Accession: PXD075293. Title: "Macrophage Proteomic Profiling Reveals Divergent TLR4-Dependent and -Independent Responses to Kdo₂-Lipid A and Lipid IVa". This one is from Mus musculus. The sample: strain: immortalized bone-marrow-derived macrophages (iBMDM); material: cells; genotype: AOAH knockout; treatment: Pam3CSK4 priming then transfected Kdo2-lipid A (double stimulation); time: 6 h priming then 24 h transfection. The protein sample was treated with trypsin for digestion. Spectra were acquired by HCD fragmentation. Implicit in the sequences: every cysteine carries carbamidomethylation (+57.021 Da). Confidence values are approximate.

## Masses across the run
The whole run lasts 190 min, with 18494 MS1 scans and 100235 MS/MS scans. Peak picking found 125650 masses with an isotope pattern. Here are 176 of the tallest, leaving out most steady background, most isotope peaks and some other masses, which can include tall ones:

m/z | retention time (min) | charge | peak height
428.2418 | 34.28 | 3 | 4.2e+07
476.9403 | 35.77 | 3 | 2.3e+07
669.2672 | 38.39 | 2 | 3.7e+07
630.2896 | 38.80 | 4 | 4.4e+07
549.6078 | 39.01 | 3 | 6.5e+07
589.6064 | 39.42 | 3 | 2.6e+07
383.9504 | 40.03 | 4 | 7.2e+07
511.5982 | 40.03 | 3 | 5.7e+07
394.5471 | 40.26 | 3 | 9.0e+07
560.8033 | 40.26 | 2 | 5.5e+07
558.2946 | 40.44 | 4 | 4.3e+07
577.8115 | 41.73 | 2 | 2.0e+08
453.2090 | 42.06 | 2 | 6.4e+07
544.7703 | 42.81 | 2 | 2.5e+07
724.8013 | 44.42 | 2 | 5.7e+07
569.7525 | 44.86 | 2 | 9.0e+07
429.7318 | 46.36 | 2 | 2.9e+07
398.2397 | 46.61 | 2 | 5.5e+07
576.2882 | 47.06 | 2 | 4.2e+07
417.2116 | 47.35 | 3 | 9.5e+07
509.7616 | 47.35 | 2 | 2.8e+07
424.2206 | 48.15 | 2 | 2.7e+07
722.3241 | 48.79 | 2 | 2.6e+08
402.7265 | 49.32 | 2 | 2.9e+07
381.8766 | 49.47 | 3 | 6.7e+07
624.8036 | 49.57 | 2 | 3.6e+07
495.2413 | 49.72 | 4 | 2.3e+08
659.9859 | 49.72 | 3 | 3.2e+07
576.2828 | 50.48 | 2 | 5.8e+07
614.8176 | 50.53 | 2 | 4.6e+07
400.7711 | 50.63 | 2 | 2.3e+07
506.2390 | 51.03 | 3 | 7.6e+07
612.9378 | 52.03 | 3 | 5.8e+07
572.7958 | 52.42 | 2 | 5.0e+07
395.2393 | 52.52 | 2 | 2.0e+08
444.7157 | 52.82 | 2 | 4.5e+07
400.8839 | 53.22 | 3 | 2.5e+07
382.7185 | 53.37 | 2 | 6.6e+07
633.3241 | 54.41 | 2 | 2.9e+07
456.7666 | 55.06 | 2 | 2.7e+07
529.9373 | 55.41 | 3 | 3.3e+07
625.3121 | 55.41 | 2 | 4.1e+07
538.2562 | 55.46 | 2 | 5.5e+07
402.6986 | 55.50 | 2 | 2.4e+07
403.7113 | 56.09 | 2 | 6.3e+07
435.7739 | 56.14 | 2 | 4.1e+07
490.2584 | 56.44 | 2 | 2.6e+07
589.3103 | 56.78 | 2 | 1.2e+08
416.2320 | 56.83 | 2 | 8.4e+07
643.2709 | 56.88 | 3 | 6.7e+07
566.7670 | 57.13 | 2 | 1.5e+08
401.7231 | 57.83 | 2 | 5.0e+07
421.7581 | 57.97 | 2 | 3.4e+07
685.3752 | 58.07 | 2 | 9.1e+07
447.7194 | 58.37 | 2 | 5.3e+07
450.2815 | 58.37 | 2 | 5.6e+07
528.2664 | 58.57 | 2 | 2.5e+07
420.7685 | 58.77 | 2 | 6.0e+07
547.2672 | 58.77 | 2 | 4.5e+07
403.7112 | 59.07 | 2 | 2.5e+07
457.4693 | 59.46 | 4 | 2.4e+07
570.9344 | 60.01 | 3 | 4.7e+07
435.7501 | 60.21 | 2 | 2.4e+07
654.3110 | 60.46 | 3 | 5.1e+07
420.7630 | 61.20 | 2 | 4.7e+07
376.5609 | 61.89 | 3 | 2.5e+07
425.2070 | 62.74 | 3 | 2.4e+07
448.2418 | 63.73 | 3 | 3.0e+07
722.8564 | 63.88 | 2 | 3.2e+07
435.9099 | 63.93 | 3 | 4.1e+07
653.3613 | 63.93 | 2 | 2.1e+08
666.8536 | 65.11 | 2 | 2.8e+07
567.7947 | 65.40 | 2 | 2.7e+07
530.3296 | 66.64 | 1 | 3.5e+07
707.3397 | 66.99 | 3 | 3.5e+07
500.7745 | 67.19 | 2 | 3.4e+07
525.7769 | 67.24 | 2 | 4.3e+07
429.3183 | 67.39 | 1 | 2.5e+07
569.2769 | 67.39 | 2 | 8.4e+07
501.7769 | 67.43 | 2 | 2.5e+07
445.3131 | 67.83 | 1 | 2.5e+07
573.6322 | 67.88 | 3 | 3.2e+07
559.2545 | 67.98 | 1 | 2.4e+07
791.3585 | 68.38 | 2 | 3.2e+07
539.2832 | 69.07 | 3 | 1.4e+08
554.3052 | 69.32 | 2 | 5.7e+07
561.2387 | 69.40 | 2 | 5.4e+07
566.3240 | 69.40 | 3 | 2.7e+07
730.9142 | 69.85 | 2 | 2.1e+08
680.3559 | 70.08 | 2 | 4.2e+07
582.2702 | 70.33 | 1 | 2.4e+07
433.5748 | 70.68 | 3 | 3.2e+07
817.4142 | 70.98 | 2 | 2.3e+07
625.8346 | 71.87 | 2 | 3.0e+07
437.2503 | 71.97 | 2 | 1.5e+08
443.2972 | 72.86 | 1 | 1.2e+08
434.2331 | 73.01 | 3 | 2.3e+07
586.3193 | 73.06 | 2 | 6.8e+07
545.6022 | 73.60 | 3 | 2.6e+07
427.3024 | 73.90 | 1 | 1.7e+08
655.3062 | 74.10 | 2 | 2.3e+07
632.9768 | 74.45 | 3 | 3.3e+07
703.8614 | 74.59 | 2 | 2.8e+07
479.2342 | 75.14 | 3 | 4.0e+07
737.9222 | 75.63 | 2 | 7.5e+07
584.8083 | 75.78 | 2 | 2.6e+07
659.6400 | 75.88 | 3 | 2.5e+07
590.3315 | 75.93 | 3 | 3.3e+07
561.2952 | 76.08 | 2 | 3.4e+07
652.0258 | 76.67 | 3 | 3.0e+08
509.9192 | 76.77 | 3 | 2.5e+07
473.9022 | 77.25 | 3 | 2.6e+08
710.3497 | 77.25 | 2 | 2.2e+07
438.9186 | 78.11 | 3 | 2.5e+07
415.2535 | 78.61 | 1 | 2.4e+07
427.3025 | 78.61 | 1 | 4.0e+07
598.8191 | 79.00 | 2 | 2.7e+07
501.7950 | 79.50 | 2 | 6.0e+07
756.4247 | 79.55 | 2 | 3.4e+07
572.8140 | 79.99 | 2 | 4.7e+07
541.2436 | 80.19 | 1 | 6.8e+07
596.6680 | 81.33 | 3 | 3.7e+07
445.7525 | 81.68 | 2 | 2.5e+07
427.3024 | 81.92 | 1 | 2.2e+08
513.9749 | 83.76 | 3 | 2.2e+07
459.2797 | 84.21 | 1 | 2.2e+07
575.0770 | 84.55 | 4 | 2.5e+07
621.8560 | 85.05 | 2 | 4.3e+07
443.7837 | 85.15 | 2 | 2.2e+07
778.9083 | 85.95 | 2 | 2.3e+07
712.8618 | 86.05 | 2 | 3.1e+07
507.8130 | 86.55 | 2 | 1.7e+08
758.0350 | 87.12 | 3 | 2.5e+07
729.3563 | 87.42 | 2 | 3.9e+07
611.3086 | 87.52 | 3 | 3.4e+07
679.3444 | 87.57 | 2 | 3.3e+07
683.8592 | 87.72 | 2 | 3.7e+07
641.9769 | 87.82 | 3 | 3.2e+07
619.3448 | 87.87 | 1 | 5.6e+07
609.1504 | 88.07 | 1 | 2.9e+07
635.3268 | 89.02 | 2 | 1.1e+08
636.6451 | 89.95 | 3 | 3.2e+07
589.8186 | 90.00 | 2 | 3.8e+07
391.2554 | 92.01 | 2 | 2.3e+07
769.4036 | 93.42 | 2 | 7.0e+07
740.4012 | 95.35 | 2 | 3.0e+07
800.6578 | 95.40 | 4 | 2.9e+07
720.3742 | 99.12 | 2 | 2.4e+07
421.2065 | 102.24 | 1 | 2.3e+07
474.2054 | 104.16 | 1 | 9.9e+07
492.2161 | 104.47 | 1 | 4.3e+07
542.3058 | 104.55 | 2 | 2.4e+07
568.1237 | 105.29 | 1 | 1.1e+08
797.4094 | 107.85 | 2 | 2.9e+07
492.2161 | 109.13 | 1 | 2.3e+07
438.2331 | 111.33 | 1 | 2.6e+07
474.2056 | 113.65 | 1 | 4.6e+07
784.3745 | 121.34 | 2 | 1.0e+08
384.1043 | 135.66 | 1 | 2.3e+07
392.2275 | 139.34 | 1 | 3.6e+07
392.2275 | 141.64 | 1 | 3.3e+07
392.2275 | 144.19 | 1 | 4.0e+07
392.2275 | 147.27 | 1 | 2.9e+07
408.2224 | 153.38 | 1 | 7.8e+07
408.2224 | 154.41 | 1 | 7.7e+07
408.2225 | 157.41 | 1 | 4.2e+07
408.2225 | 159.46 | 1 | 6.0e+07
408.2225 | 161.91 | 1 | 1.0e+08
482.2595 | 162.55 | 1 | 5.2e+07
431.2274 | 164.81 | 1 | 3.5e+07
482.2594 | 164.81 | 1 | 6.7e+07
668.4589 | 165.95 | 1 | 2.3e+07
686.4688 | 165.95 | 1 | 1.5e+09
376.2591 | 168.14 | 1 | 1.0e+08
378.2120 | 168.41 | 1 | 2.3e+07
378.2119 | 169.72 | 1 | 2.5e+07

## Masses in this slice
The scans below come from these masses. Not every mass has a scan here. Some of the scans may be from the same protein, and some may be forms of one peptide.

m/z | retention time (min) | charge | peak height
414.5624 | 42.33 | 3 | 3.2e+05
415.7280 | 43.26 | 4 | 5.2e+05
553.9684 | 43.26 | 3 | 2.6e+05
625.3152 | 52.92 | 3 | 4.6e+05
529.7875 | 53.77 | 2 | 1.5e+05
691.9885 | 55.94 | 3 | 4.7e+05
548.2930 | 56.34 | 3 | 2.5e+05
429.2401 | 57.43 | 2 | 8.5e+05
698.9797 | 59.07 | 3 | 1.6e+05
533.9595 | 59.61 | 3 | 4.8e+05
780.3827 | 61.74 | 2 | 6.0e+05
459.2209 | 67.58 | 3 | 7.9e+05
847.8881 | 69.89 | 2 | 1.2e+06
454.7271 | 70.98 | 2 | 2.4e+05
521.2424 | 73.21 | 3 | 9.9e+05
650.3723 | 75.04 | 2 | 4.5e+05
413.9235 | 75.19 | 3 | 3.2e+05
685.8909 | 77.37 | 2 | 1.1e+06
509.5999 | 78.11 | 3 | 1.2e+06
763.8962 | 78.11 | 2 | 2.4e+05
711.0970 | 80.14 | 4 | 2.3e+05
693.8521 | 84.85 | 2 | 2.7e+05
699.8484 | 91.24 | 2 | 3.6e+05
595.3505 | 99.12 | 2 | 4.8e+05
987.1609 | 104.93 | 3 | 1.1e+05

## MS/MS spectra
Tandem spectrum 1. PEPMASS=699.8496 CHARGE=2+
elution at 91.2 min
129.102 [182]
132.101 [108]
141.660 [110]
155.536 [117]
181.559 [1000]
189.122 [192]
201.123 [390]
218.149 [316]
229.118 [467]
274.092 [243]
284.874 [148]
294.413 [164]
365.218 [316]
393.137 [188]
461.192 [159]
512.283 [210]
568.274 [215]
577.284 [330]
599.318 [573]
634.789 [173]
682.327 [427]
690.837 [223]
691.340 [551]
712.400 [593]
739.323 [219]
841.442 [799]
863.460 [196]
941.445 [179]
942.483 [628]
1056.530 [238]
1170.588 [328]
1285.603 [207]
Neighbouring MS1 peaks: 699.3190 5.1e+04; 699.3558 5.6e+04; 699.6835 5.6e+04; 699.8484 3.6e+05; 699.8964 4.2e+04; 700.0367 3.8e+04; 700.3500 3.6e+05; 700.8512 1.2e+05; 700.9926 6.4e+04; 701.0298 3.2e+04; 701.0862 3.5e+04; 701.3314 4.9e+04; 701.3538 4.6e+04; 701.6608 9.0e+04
Matches:
1) LDNNTELSFFAK (almost certain, 99%)
Explained peaks:
y1-H2O 129.102
a2 201.123
y2 218.149
b2 229.118
y3 365.218
y4 512.283
y10-NH3++ 577.284
y5 599.318
y11-NH3++ 634.789
p-H2O++ 690.837
p-NH3++ 691.340
y6 712.400
y7 841.442
y8 942.483
y9 1056.530
y10 1170.588
y11 1285.603

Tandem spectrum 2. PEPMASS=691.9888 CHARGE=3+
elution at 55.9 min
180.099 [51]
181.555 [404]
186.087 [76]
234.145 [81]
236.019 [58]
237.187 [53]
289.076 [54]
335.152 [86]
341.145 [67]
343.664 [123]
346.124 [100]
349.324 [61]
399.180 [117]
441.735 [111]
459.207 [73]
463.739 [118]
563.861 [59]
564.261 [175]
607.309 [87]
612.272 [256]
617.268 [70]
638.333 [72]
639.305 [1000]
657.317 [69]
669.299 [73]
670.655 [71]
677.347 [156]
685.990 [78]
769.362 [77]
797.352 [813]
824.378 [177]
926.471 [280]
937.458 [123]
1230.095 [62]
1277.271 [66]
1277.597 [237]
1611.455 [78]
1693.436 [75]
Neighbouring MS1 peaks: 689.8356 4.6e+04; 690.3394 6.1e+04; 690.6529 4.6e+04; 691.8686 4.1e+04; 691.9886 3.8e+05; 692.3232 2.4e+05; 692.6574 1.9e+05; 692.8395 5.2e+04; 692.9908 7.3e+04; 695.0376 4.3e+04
Matches:
1) NRDPEGQPGGELM[Oxidation]LGGTDSK (highly likely, 90%)
Explained peaks:
internal-GQ 186.087
y2 234.145
b6++ 335.152
internal-PGGE 341.145
b7++ 399.180
y6 564.261
y13-CH4SO++ 607.309
b5 612.272
b12-NH3++ 617.268
y13++ 639.305
b6 669.299
p-CH4SO+++ 670.655
y7 677.347
p-H2O+++ 685.990
a7 769.362
b7 797.352
y8 824.378
y9 937.458
y13 1277.597

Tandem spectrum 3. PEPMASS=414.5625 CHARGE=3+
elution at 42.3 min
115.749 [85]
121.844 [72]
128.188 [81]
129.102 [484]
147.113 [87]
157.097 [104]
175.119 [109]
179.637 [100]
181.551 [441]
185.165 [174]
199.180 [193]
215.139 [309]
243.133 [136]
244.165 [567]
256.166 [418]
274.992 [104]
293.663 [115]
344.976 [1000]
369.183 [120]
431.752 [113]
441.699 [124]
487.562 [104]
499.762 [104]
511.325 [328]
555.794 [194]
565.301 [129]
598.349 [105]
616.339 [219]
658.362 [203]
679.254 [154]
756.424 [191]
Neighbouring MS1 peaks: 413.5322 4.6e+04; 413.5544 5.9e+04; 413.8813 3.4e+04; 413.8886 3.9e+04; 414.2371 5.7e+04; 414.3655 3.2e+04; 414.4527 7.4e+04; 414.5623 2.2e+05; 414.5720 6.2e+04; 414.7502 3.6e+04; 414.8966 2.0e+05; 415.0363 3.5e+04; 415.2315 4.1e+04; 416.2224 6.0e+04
Matches:
1) LEDKSASPGLPK (almost certain, 99%)
Explained peaks:
y1-H2O 129.102
y1 147.113
a2 215.139
b2 243.133
y2 244.165
y5++ 256.166
b10++ 499.762
y5 511.325
y11-H2O++ 555.794
y6 598.349
y8 756.424

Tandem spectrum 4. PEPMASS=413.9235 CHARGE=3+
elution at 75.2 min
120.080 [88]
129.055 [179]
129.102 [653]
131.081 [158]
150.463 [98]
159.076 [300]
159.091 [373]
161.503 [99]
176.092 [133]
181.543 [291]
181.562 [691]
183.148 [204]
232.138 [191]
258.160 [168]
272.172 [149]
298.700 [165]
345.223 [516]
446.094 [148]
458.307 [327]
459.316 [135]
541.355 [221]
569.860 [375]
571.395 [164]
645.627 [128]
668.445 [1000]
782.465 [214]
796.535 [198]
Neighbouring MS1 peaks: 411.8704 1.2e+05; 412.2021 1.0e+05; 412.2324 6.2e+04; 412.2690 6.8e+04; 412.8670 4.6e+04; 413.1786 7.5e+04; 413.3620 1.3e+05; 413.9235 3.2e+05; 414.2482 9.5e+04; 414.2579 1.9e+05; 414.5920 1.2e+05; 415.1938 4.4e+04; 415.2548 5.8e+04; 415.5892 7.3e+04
Matches:
1) TGWVKPIIIGR (almost certain, 99%)
Explained peaks:
a2 131.081
b2 159.076
immonium W 159.091
y2 232.138
y3 345.223
y4 458.307
y9++ 541.355
y10++ 569.860
y5 571.395
y6 668.445
b7 782.465
y7 796.535

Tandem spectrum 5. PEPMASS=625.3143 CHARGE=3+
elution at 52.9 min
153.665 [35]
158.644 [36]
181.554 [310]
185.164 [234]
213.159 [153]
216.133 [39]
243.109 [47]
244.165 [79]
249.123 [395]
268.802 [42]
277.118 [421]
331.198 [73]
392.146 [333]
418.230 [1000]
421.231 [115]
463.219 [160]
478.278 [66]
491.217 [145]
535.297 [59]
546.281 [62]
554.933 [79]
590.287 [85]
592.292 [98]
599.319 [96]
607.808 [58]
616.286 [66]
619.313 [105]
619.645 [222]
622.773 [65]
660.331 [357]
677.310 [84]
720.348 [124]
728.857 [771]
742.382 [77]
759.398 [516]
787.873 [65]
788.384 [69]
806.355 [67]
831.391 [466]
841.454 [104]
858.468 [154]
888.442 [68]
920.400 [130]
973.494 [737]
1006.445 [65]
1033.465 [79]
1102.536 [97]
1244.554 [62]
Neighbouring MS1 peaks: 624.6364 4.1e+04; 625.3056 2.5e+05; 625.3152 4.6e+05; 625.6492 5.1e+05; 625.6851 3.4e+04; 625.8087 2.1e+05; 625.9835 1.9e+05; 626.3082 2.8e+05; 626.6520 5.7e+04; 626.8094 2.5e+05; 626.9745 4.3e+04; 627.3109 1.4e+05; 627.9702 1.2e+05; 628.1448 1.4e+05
Matches:
1) VLSKEFHLNESGDPSSK (almost certain, 99%)
Explained peaks:
a2 185.164
b2 213.159
y2-H2O 216.133
y4 418.230
b7++ 421.231
y6 590.287
y16+++ 592.292
b10++ 599.319
p-H2O+++ 619.313
p-NH3+++ 619.645
y7 677.310
b13-NH3++ 720.348
b13++ 728.857
y14++ 787.873
y8 806.355
y15++ 831.391
b7 841.454
y9 920.400
y10 1033.465
Apparently also in the isolation window: FEDVVNQSSPK, 2+, precursor 625.31. Ions: y2 244.165, b2 277.118, y3 331.198, b3 392.146, b4 491.217, y6 660.331, y7 759.398, y8 858.468, y9 973.494, b9 1006.445, y10 1102.536

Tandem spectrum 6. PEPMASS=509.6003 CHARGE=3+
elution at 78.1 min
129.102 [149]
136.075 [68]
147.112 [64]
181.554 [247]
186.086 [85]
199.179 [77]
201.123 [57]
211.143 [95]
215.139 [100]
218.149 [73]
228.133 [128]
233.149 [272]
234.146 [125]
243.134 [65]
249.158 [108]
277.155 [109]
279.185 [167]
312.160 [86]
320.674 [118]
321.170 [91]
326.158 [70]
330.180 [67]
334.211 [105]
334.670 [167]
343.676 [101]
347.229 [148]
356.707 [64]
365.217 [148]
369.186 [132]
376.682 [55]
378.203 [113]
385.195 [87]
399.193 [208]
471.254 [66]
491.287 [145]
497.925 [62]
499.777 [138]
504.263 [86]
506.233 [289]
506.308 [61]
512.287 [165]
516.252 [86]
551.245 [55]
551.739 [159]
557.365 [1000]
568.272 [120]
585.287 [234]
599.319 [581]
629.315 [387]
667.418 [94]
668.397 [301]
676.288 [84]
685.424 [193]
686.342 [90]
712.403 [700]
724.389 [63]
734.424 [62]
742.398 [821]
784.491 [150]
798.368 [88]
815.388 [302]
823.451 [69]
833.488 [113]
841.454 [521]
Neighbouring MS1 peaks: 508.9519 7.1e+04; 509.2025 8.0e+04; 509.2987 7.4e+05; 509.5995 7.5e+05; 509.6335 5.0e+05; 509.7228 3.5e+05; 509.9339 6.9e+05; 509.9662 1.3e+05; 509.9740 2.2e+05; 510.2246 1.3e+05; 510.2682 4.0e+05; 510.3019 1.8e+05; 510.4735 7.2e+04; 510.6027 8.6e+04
Compared with scan 1, this peptide measures about 128.09 Da heavier. The peaks in common include scan 1's y2, y3, y4, y5, y6 and y7.
Matches:
1) KLDNNTELSFFAK (almost certain, 99%)
Explained peaks:
y1-H2O 129.102
y1 147.112
y2-NH3 201.123
y2 218.149
b6-H2O++ 334.670
b6++ 343.676
y6++ 356.707
y3 365.217
b7-H2O++ 399.193
b4 471.254
y4 512.287
b5-NH3 568.272
y5 599.319
b6 686.342
y6 712.403
b7-NH3 798.368
b7 815.388
y7 841.454

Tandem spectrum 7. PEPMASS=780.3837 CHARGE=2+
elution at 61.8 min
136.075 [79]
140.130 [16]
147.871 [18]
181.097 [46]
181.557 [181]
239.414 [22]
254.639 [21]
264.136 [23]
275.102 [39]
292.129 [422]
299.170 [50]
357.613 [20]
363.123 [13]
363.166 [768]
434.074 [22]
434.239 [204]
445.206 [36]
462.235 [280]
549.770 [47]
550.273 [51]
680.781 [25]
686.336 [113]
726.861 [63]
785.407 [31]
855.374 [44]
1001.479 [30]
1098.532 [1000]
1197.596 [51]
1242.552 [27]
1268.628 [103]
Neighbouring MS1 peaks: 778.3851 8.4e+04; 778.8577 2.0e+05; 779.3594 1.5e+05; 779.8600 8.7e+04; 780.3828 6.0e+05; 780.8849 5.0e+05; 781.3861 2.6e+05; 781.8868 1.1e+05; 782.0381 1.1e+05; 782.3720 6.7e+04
Matches:
1) YQAVPSEVPSEEPK (highly likely, 90%)
Explained peaks:
immonium Y 136.075
a2 264.136
b2-NH3 275.102
b2 292.129
internal-QAV 299.170
b3 363.166
a4 434.239
b4-NH3 445.206
b4 462.235
y10++ 549.770
y10++ iso1 550.273
y6 686.336
y7 785.407
y9 1001.479
y10 1098.532
y11 1197.596
y12 1268.628

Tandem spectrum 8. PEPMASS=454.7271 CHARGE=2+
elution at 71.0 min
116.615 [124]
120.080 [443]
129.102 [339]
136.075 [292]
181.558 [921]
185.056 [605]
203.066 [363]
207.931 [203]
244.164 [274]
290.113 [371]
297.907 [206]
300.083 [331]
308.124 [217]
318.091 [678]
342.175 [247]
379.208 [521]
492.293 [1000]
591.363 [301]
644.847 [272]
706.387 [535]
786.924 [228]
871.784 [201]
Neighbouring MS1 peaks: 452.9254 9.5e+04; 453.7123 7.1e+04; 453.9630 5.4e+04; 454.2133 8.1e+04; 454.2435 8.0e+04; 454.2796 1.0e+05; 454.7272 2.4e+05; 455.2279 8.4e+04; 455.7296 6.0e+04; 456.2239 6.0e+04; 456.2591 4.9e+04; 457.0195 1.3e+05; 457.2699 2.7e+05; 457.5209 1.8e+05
Matches:
1) DSDVIGFR (almost certain, 99%)
Explained peaks:
immonium F 120.080
b2-H2O 185.056
b2 203.066
b3-H2O 300.083
b3 318.091
y3 379.208
y4 492.293
y5 591.363
y6 706.387

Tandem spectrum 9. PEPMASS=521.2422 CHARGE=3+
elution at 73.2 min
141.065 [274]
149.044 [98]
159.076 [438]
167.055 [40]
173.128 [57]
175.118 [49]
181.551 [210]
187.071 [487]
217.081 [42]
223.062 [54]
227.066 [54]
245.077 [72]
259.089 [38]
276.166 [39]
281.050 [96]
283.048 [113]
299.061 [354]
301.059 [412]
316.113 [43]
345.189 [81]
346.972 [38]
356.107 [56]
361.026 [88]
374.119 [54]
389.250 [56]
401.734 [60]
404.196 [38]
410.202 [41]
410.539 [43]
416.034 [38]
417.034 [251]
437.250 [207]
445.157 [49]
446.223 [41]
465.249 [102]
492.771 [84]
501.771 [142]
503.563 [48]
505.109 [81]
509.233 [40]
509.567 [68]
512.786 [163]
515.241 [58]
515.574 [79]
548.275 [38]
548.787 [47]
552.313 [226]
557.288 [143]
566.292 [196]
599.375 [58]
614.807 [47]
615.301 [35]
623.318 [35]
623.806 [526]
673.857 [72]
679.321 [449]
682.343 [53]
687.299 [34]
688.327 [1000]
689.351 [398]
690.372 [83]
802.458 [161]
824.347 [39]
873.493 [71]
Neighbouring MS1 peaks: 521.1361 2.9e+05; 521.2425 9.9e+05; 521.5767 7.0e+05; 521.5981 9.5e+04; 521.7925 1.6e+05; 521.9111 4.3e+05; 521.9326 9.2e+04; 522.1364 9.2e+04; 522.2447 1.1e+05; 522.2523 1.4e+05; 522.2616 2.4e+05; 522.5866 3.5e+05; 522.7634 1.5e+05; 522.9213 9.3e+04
Matches:
1) GEEDEEALHYLTR (almost certain, 99%)
Explained peaks:
a2 159.076
y1 175.118
b2 187.071
internal-ED-CO 217.081
internal-ED-H2O 227.066
internal-ED 245.077
y2 276.166
b3 316.113
y5++ 345.189
internal-EED-H2O 356.107
internal-EED 374.119
y3 389.250
y6++ 401.734
y7++ 437.250
internal-DEEA 445.157
y8-H2O++ 492.771
y8++ 501.771
p-H2O+++ 515.241
p-H2O+++ iso1 515.574
y4 552.313
y9-H2O++ 557.288
y9++ 566.292
y10++ 623.806
y11-H2O++ 679.321
y11++ 688.327
y6 802.458
y7 873.493

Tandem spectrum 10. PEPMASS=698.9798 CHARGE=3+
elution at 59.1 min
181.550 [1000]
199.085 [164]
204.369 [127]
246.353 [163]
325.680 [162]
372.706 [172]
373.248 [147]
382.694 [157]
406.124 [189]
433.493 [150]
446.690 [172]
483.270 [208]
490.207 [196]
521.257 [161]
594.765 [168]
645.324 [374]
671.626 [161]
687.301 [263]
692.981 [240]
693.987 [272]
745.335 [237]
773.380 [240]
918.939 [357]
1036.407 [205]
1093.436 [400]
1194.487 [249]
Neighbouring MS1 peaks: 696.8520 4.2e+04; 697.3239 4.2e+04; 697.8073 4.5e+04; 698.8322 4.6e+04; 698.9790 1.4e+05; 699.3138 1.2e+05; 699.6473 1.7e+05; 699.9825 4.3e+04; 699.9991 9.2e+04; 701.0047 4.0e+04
Matches:
1) TPM[Oxidation]SVLQQTGGSMM[Dioxidation]DGPGPR (less likely, 25%)
2) TPM[Oxidation]SVLQQTGGSM[Dioxidation]MDGPGPR (less likely, 15%)
Positional isomers that this scan does not fully resolve.
Explained peaks (top candidate):
y8++ 446.690
y5 483.270
y9++ 490.207
b6 645.324
p-H2O+++ 692.981
b7 773.380
y10 1036.407
y11 1093.436
y12 1194.487

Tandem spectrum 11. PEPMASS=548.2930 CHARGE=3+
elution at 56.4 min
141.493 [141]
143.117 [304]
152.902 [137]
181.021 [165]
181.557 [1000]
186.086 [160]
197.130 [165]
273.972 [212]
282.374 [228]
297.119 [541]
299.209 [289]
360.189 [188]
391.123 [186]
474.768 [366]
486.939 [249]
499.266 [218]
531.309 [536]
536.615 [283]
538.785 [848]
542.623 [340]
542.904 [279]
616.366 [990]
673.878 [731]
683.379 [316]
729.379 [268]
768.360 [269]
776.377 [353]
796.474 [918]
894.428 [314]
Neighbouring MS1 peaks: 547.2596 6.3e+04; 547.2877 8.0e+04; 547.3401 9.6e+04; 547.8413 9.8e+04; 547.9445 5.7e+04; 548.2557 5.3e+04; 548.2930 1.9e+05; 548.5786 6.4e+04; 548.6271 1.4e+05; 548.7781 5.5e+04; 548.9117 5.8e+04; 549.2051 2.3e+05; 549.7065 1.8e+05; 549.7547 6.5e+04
Matches:
1) [Gln->pyro-Glu]-QGQDGLLSVKETEKK (highly likely, 90%)
Explained peaks:
b3 297.119
y8++ 474.768
y9++ 531.309
p-NH3+++ 542.623
y11++ 616.366
y12++ 673.878

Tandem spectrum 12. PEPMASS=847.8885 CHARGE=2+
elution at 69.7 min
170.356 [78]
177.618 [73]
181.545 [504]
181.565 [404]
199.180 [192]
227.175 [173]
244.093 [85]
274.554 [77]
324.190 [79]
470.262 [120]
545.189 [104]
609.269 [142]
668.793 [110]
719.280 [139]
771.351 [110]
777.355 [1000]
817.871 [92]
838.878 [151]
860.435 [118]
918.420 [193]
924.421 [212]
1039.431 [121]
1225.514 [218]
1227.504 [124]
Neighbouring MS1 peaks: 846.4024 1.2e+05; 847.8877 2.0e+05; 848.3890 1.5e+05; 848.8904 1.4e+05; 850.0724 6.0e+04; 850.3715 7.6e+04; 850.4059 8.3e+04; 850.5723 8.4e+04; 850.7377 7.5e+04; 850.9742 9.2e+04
Matches:
1) ILDQGEDFPASEM[Oxidation]AR (highly likely, 90%)
Explained peaks:
a2 199.180
b2 227.175
internal-DQ 244.093
b3-H2O 324.190
b4 470.262
y5 609.269
b7 771.351
y7 777.355
p-H2O++ 838.878
b8 918.420
y8 924.421
y11 1225.514

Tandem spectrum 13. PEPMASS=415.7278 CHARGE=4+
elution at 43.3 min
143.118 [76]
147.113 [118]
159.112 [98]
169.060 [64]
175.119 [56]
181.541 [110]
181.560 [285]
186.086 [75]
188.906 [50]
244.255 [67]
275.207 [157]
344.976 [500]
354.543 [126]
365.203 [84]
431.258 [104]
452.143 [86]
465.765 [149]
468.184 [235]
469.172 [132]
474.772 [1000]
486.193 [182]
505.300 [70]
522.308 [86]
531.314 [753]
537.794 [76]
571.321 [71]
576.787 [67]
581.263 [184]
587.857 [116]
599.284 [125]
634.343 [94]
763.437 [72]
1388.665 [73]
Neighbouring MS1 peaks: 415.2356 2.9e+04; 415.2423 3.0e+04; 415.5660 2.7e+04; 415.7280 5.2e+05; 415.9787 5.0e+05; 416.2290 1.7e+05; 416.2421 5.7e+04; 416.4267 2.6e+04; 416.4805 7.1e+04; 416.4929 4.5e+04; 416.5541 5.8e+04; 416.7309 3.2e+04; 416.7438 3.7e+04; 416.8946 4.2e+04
Matches:
1) QGQDGLLSVKETEKK (almost certain, 99%)
Explained peaks:
y1 147.113
b2-NH3 169.060
b2 186.086
y2 275.207
y9+++ 354.543
y7++ 431.258
y8-H2O++ 465.765
b5-H2O 468.184
b5-NH3 469.172
y8++ 474.772
b5 486.193
y4 505.300
y9-H2O++ 522.308
y9++ 531.314
b6-H2O 581.263
y10++ 587.857
b6 599.284
y5 634.343

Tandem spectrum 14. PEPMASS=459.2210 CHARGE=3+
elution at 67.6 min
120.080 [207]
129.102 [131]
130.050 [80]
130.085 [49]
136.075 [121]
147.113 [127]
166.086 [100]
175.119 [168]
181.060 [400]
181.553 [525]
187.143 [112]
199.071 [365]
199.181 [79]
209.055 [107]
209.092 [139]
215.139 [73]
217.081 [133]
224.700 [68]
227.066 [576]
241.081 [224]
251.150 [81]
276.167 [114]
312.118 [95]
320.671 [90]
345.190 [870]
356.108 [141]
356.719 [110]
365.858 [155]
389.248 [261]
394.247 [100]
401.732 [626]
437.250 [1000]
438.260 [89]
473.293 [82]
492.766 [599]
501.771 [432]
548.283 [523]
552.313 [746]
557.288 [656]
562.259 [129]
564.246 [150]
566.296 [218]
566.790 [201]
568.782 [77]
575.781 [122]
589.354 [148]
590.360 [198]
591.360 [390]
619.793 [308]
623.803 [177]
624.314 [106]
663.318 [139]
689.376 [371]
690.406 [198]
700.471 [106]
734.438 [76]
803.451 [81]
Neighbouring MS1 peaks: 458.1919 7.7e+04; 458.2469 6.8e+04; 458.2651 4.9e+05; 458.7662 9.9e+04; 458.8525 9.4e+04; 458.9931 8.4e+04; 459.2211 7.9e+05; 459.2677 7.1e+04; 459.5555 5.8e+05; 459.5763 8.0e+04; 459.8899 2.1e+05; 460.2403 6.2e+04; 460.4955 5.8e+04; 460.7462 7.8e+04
Relative to scan 9, this peptide measures about 186.06 Da lighter. Shared peaks include scan 9's y3, y4, y5++, y6++, y7++, y8++, y9++ and y10++.
Matches:
1) EDEEALHYLTR (almost certain, 99%)
Explained peaks:
immonium Y 136.075
y1 175.119
internal-LT-CO 187.143
internal-LT 215.139
a2 217.081
b2-H2O 227.066
internal-LH 251.150
y2 276.167
y5++ 345.190
b3-H2O 356.108
y3 389.248
y6++ 401.732
y7++ 437.250
y8-H2O++ 492.766
y8++ 501.771
y4 552.313
y9-H2O++ 557.288
y9++ 566.296
y10++ 623.803
y5 689.376

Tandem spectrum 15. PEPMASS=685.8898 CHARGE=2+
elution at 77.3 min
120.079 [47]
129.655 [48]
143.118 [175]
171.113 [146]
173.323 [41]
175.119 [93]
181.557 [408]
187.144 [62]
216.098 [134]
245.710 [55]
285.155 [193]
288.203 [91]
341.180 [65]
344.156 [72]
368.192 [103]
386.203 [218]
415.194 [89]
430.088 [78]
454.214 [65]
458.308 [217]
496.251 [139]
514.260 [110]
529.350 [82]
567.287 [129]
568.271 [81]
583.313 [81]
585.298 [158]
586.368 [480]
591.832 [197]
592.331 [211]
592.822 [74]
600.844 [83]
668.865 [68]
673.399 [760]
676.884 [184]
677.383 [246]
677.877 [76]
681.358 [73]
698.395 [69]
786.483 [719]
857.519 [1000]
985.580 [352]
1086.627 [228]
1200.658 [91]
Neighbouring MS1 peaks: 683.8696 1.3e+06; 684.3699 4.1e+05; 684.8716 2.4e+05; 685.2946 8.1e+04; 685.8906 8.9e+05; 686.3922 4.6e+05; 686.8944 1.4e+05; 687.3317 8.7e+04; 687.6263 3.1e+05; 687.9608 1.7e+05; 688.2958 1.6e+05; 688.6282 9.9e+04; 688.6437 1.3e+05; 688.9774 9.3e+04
Matches:
1) AVNTQALSGAGILR (almost certain, 99%)
Explained peaks:
a2 143.118
b2 171.113
y1 175.119
internal-NT 216.098
b3 285.155
y2 288.203
internal-NTQ 344.156
b4-H2O 368.192
b4 386.203
internal-NTQA 415.194
y4 458.308
b5-H2O 496.251
b5 514.260
y5 529.350
b6-H2O 567.287
b6-NH3 568.271
b6 585.298
y6 586.368
y12-H2O++ 591.832
y12-NH3++ 592.331
y12++ 600.844
y7 673.399
p-H2O++ 676.884
p-NH3++ 677.383
b7-NH3 681.358
y8 786.483
y9 857.519
y10 985.580
y11 1086.627
y12 1200.658

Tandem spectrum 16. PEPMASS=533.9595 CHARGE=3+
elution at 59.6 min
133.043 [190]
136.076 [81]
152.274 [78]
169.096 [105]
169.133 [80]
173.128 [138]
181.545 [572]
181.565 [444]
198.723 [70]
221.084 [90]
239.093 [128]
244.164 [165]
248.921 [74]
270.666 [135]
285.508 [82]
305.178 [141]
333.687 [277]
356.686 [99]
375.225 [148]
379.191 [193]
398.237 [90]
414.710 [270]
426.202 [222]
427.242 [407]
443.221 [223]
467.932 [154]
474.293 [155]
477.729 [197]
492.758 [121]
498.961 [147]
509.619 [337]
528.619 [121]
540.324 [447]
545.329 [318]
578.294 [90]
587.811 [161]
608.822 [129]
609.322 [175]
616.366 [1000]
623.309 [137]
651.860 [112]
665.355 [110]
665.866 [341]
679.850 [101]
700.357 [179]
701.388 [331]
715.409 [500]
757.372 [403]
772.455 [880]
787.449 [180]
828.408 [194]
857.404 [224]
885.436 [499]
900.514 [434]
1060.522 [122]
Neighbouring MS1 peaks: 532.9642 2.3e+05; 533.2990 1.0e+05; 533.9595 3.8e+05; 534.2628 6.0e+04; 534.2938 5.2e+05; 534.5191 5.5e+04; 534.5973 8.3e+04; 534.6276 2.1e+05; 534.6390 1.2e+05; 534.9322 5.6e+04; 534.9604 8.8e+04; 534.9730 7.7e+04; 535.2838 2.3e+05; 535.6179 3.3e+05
Matches:
1) RAAQLCGAGVAAVVEK (almost certain, 99%)
Explained peaks:
immonium C(cam) 133.043
b5++ 270.666
y3 375.225
b7++ 379.191
b8++ 414.710
b4 427.242
b9++ 443.221
y4 474.293
b10++ 492.758
b5 540.324
y5 545.329
y6 616.366
b6 700.357
b7 757.372
y8 772.455
b8 828.408
b9 885.436
y10 900.514

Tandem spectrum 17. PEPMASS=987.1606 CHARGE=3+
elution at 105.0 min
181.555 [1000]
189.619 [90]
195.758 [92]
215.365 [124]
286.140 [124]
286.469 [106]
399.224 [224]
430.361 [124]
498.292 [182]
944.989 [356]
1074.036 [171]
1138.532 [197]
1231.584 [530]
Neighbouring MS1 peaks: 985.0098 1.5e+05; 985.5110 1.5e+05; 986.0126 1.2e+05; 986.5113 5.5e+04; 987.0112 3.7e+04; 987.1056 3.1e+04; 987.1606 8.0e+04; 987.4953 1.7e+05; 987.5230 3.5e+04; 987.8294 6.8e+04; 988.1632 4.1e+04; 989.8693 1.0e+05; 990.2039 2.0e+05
Matches:
1) AVDLVWEEEPAPEEDEPLLLQRPER (about even, 60%)
Explained peaks:
b3 286.140
b4 399.224
b5 498.292
y16++ 944.989
y18++ 1074.036
y20++ 1231.584

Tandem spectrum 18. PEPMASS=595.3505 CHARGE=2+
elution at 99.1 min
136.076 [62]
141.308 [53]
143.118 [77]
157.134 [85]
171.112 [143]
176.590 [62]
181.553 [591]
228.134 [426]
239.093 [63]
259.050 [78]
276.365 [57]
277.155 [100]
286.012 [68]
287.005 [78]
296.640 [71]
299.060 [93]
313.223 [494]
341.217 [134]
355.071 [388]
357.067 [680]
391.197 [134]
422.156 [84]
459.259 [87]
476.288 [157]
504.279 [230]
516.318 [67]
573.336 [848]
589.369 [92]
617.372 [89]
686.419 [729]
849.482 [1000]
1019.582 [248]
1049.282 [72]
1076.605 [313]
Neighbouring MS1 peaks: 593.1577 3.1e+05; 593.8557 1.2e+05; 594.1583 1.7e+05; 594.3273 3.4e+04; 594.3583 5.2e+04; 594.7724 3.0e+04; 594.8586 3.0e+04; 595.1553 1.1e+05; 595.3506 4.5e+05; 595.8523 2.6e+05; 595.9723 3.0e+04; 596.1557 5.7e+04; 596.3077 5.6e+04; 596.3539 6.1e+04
Matches:
1) IGGLYLGELVR (almost certain, 99%)
Explained peaks:
immonium Y 136.076
a2 143.118
b2 171.112
b3 228.134
internal-LY 277.155
a4 313.223
b4 341.217
internal-GGLY 391.197
a5 476.288
b5 504.279
y4 516.318
y5 573.336
a6 589.369
b6 617.372
y6 686.419
y7 849.482
y9 1019.582
y10 1076.605

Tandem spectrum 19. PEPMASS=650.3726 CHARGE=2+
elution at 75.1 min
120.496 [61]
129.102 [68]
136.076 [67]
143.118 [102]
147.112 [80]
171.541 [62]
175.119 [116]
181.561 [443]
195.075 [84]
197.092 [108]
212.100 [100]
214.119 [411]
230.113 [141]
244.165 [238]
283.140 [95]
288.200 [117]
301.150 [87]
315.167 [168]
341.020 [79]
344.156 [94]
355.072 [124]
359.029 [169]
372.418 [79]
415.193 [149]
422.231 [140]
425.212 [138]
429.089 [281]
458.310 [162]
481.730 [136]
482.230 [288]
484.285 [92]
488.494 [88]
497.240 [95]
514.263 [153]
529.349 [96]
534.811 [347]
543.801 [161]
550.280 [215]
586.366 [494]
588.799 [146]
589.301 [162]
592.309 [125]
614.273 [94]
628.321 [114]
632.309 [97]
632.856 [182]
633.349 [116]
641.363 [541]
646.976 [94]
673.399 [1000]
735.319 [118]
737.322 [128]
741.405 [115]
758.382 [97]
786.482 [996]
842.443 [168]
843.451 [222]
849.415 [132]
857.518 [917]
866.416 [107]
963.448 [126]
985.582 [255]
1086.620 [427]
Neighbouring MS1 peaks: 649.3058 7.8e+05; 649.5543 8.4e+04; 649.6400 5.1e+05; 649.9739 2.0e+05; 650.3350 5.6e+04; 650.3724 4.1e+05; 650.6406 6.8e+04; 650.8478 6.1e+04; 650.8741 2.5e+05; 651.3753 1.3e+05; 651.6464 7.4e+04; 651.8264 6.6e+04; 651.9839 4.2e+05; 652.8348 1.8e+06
Against scan 15, this peptide measures about 71.03 Da lighter. Shared peaks include that scan's y4, y5, y6, y7, y8, y9, y10 and y11. Shifted by that mass: that scan's b3 to 214.119 (b2 here), b4 to 315.167 (b3 here), b6 to 514.263 (b5 here).
Matches:
1) VNTQALSGAGILR (almost certain, 99%)
Explained peaks:
y1 175.119
b2-NH3 197.092
b2 214.119
internal-TQ 230.113
internal-TQA-H2O 283.140
y2 288.200
internal-TQA 301.150
b3 315.167
internal-NTQ 344.156
internal-NTQA 415.193
b4-H2O 425.212
y4 458.310
y10-H2O++ 484.285
b5-NH3 497.240
b5 514.263
y5 529.349
y11-H2O++ 534.811
y6 586.366
p-H2O++ 641.363
y7 673.399
y8 786.482
b9 842.443
y9 857.518
y10 985.582
y11 1086.620

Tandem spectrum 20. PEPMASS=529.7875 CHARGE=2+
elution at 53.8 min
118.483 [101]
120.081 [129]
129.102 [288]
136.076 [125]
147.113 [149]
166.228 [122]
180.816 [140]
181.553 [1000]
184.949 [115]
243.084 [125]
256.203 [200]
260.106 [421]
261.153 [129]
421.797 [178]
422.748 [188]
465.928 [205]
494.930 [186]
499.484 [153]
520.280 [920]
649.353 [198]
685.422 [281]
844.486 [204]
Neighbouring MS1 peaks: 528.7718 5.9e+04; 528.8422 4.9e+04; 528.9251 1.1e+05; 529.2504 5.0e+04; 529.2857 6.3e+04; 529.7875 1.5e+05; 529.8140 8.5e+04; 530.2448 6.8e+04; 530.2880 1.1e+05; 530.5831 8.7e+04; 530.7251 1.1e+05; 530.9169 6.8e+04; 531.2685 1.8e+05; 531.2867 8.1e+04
Matches: no confident match

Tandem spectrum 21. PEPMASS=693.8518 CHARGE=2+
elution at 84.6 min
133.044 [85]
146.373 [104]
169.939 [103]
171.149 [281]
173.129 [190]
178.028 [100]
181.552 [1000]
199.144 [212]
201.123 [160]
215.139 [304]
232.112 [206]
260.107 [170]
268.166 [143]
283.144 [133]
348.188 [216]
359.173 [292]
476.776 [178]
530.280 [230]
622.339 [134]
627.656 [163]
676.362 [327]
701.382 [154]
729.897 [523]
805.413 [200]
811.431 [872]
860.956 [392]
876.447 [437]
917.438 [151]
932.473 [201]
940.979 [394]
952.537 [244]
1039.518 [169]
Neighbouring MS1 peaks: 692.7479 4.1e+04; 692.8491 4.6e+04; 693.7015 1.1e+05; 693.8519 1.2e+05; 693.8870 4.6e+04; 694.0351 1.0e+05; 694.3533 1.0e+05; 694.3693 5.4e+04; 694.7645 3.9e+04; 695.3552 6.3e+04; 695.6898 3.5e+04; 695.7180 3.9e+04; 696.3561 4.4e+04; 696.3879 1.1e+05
Matches:
1) SLFYAEATPM[Oxidation]LK (more likely than not, 80%)
Explained peaks:
a2 173.129
b2 201.123
b3 348.188
y6 676.362
y7 805.413
y8 876.447
y9 1039.518

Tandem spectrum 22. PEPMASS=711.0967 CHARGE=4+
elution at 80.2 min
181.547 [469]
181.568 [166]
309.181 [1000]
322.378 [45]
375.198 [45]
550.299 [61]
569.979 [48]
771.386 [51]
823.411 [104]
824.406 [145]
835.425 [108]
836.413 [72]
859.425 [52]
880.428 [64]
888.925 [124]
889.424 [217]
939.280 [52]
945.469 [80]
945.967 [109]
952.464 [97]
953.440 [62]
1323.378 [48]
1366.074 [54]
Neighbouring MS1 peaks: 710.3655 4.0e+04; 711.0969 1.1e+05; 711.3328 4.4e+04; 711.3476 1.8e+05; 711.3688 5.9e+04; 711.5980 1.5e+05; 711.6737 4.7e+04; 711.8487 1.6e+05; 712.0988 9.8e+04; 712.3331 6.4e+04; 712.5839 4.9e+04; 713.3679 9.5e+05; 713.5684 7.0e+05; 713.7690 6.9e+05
Matches:
1) ASVCPHEGVPRP[Oxidation]SGSLELECLQQFK (less likely, 10%)
2) ASVCP[Oxidation]HEGVPRPSGSLELECLQQFK (less likely, 10%)
3) ASVCPHEGVP[Oxidation]RPSGSLELECLQQFK (less likely, 10%)
4) ASVCPH[Oxidation]EGVPRPSGSLELECLQQFK (less likely, 10%)
Positional isomers that this scan does not fully resolve.
Explained peaks (top candidate):
y4 550.299
y6 823.411
b16++ 824.406
b17-NH3++ 880.428
b17++ 888.925
b17++ iso1 889.424
b18++ 945.469
b18++ iso1 945.967
y7 952.464

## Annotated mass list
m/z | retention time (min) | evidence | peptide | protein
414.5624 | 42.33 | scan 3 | LEDKSASPGLPK | Set
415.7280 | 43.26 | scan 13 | QGQDGLLSVKETEKK | Erp29
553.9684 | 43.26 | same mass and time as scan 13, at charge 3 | QGQDGLLSVKETEKK | Erp29
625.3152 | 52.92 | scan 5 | VLSKEFHLNESGDPSSK | Set
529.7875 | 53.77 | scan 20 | no label | -
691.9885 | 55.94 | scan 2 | NRDPEGQPGGELM[Oxidation]LGGTDSK | Ctsd
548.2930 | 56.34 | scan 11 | [Gln->pyro-Glu]-QGQDGLLSVKETEKK | Erp29
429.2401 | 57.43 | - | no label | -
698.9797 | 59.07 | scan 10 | TPM[Oxidation]SVLQQTGGSMM[Dioxidation]DGPGPR (only a guess) | Srrm2, if the peptide is right
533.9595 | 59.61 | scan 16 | RAAQLCGAGVAAVVEK | Hk3
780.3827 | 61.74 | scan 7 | YQAVPSEVPSEEPK | Eif2a
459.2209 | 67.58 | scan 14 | EDEEALHYLTR | Set
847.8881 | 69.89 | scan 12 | ILDQGEDFPASEM[Oxidation]AR | Erp29
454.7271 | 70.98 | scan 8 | DSDVIGFR | Vps13c
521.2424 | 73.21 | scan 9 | GEEDEEALHYLTR | Set
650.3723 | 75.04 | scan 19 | VNTQALSGAGILR | Snx2
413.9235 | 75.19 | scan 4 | TGWVKPIIIGR | Idh1
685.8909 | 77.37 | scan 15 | AVNTQALSGAGILR | Snx2
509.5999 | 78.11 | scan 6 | KLDNNTELSFFAK | Idh1
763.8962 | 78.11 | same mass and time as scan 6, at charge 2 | KLDNNTELSFFAK | Idh1
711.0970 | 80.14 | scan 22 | ASVCPHEGVPRP[Oxidation]SGSLELECLQQFK (only a guess) | Hk3, if the peptide is right
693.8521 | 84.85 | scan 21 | SLFYAEATPM[Oxidation]LK (uncertain) | Cyrib (or a close relative), if the peptide is right
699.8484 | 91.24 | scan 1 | LDNNTELSFFAK | Idh1
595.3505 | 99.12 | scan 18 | IGGLYLGELVR | Hk3
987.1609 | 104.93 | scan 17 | AVDLVWEEEPAPEEDEPLLLQRPER (uncertain) | Utp14a, if the peptide is right

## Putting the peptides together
- Scans 1, 4 and 6: 3 peptides of Isocitrate dehydrogenase [NADP] cytoplasmic (Idh1, O88844). These scans cover residues 122-132 and 345-357 of its 414 residues.
- Scans 3, 5, 9 and 14: 4 peptides of Protein SET (Set, Q9EQU5). These scans cover residues 24-35, 109-121 and 150-166 of its 289 residues.
- Scans 11, 12 and 13: 2 peptides of Endoplasmic reticulum resident protein 29 (Erp29, P57759). These scans cover residues 185-199 and 211-225 of its 262 residues.
- Scans 15 and 19: 2 peptides of Sorting nexin-2 (Snx2, Q9CWK8). These scans cover residues 270-283 of its 519 residues.
- Scans 16 and 18: 2 peptides of Hexokinase-3 (Hk3, Q3TRM8). These scans cover residues 308-318 and 834-849 of its 922 residues. Scan 22 may belong here too.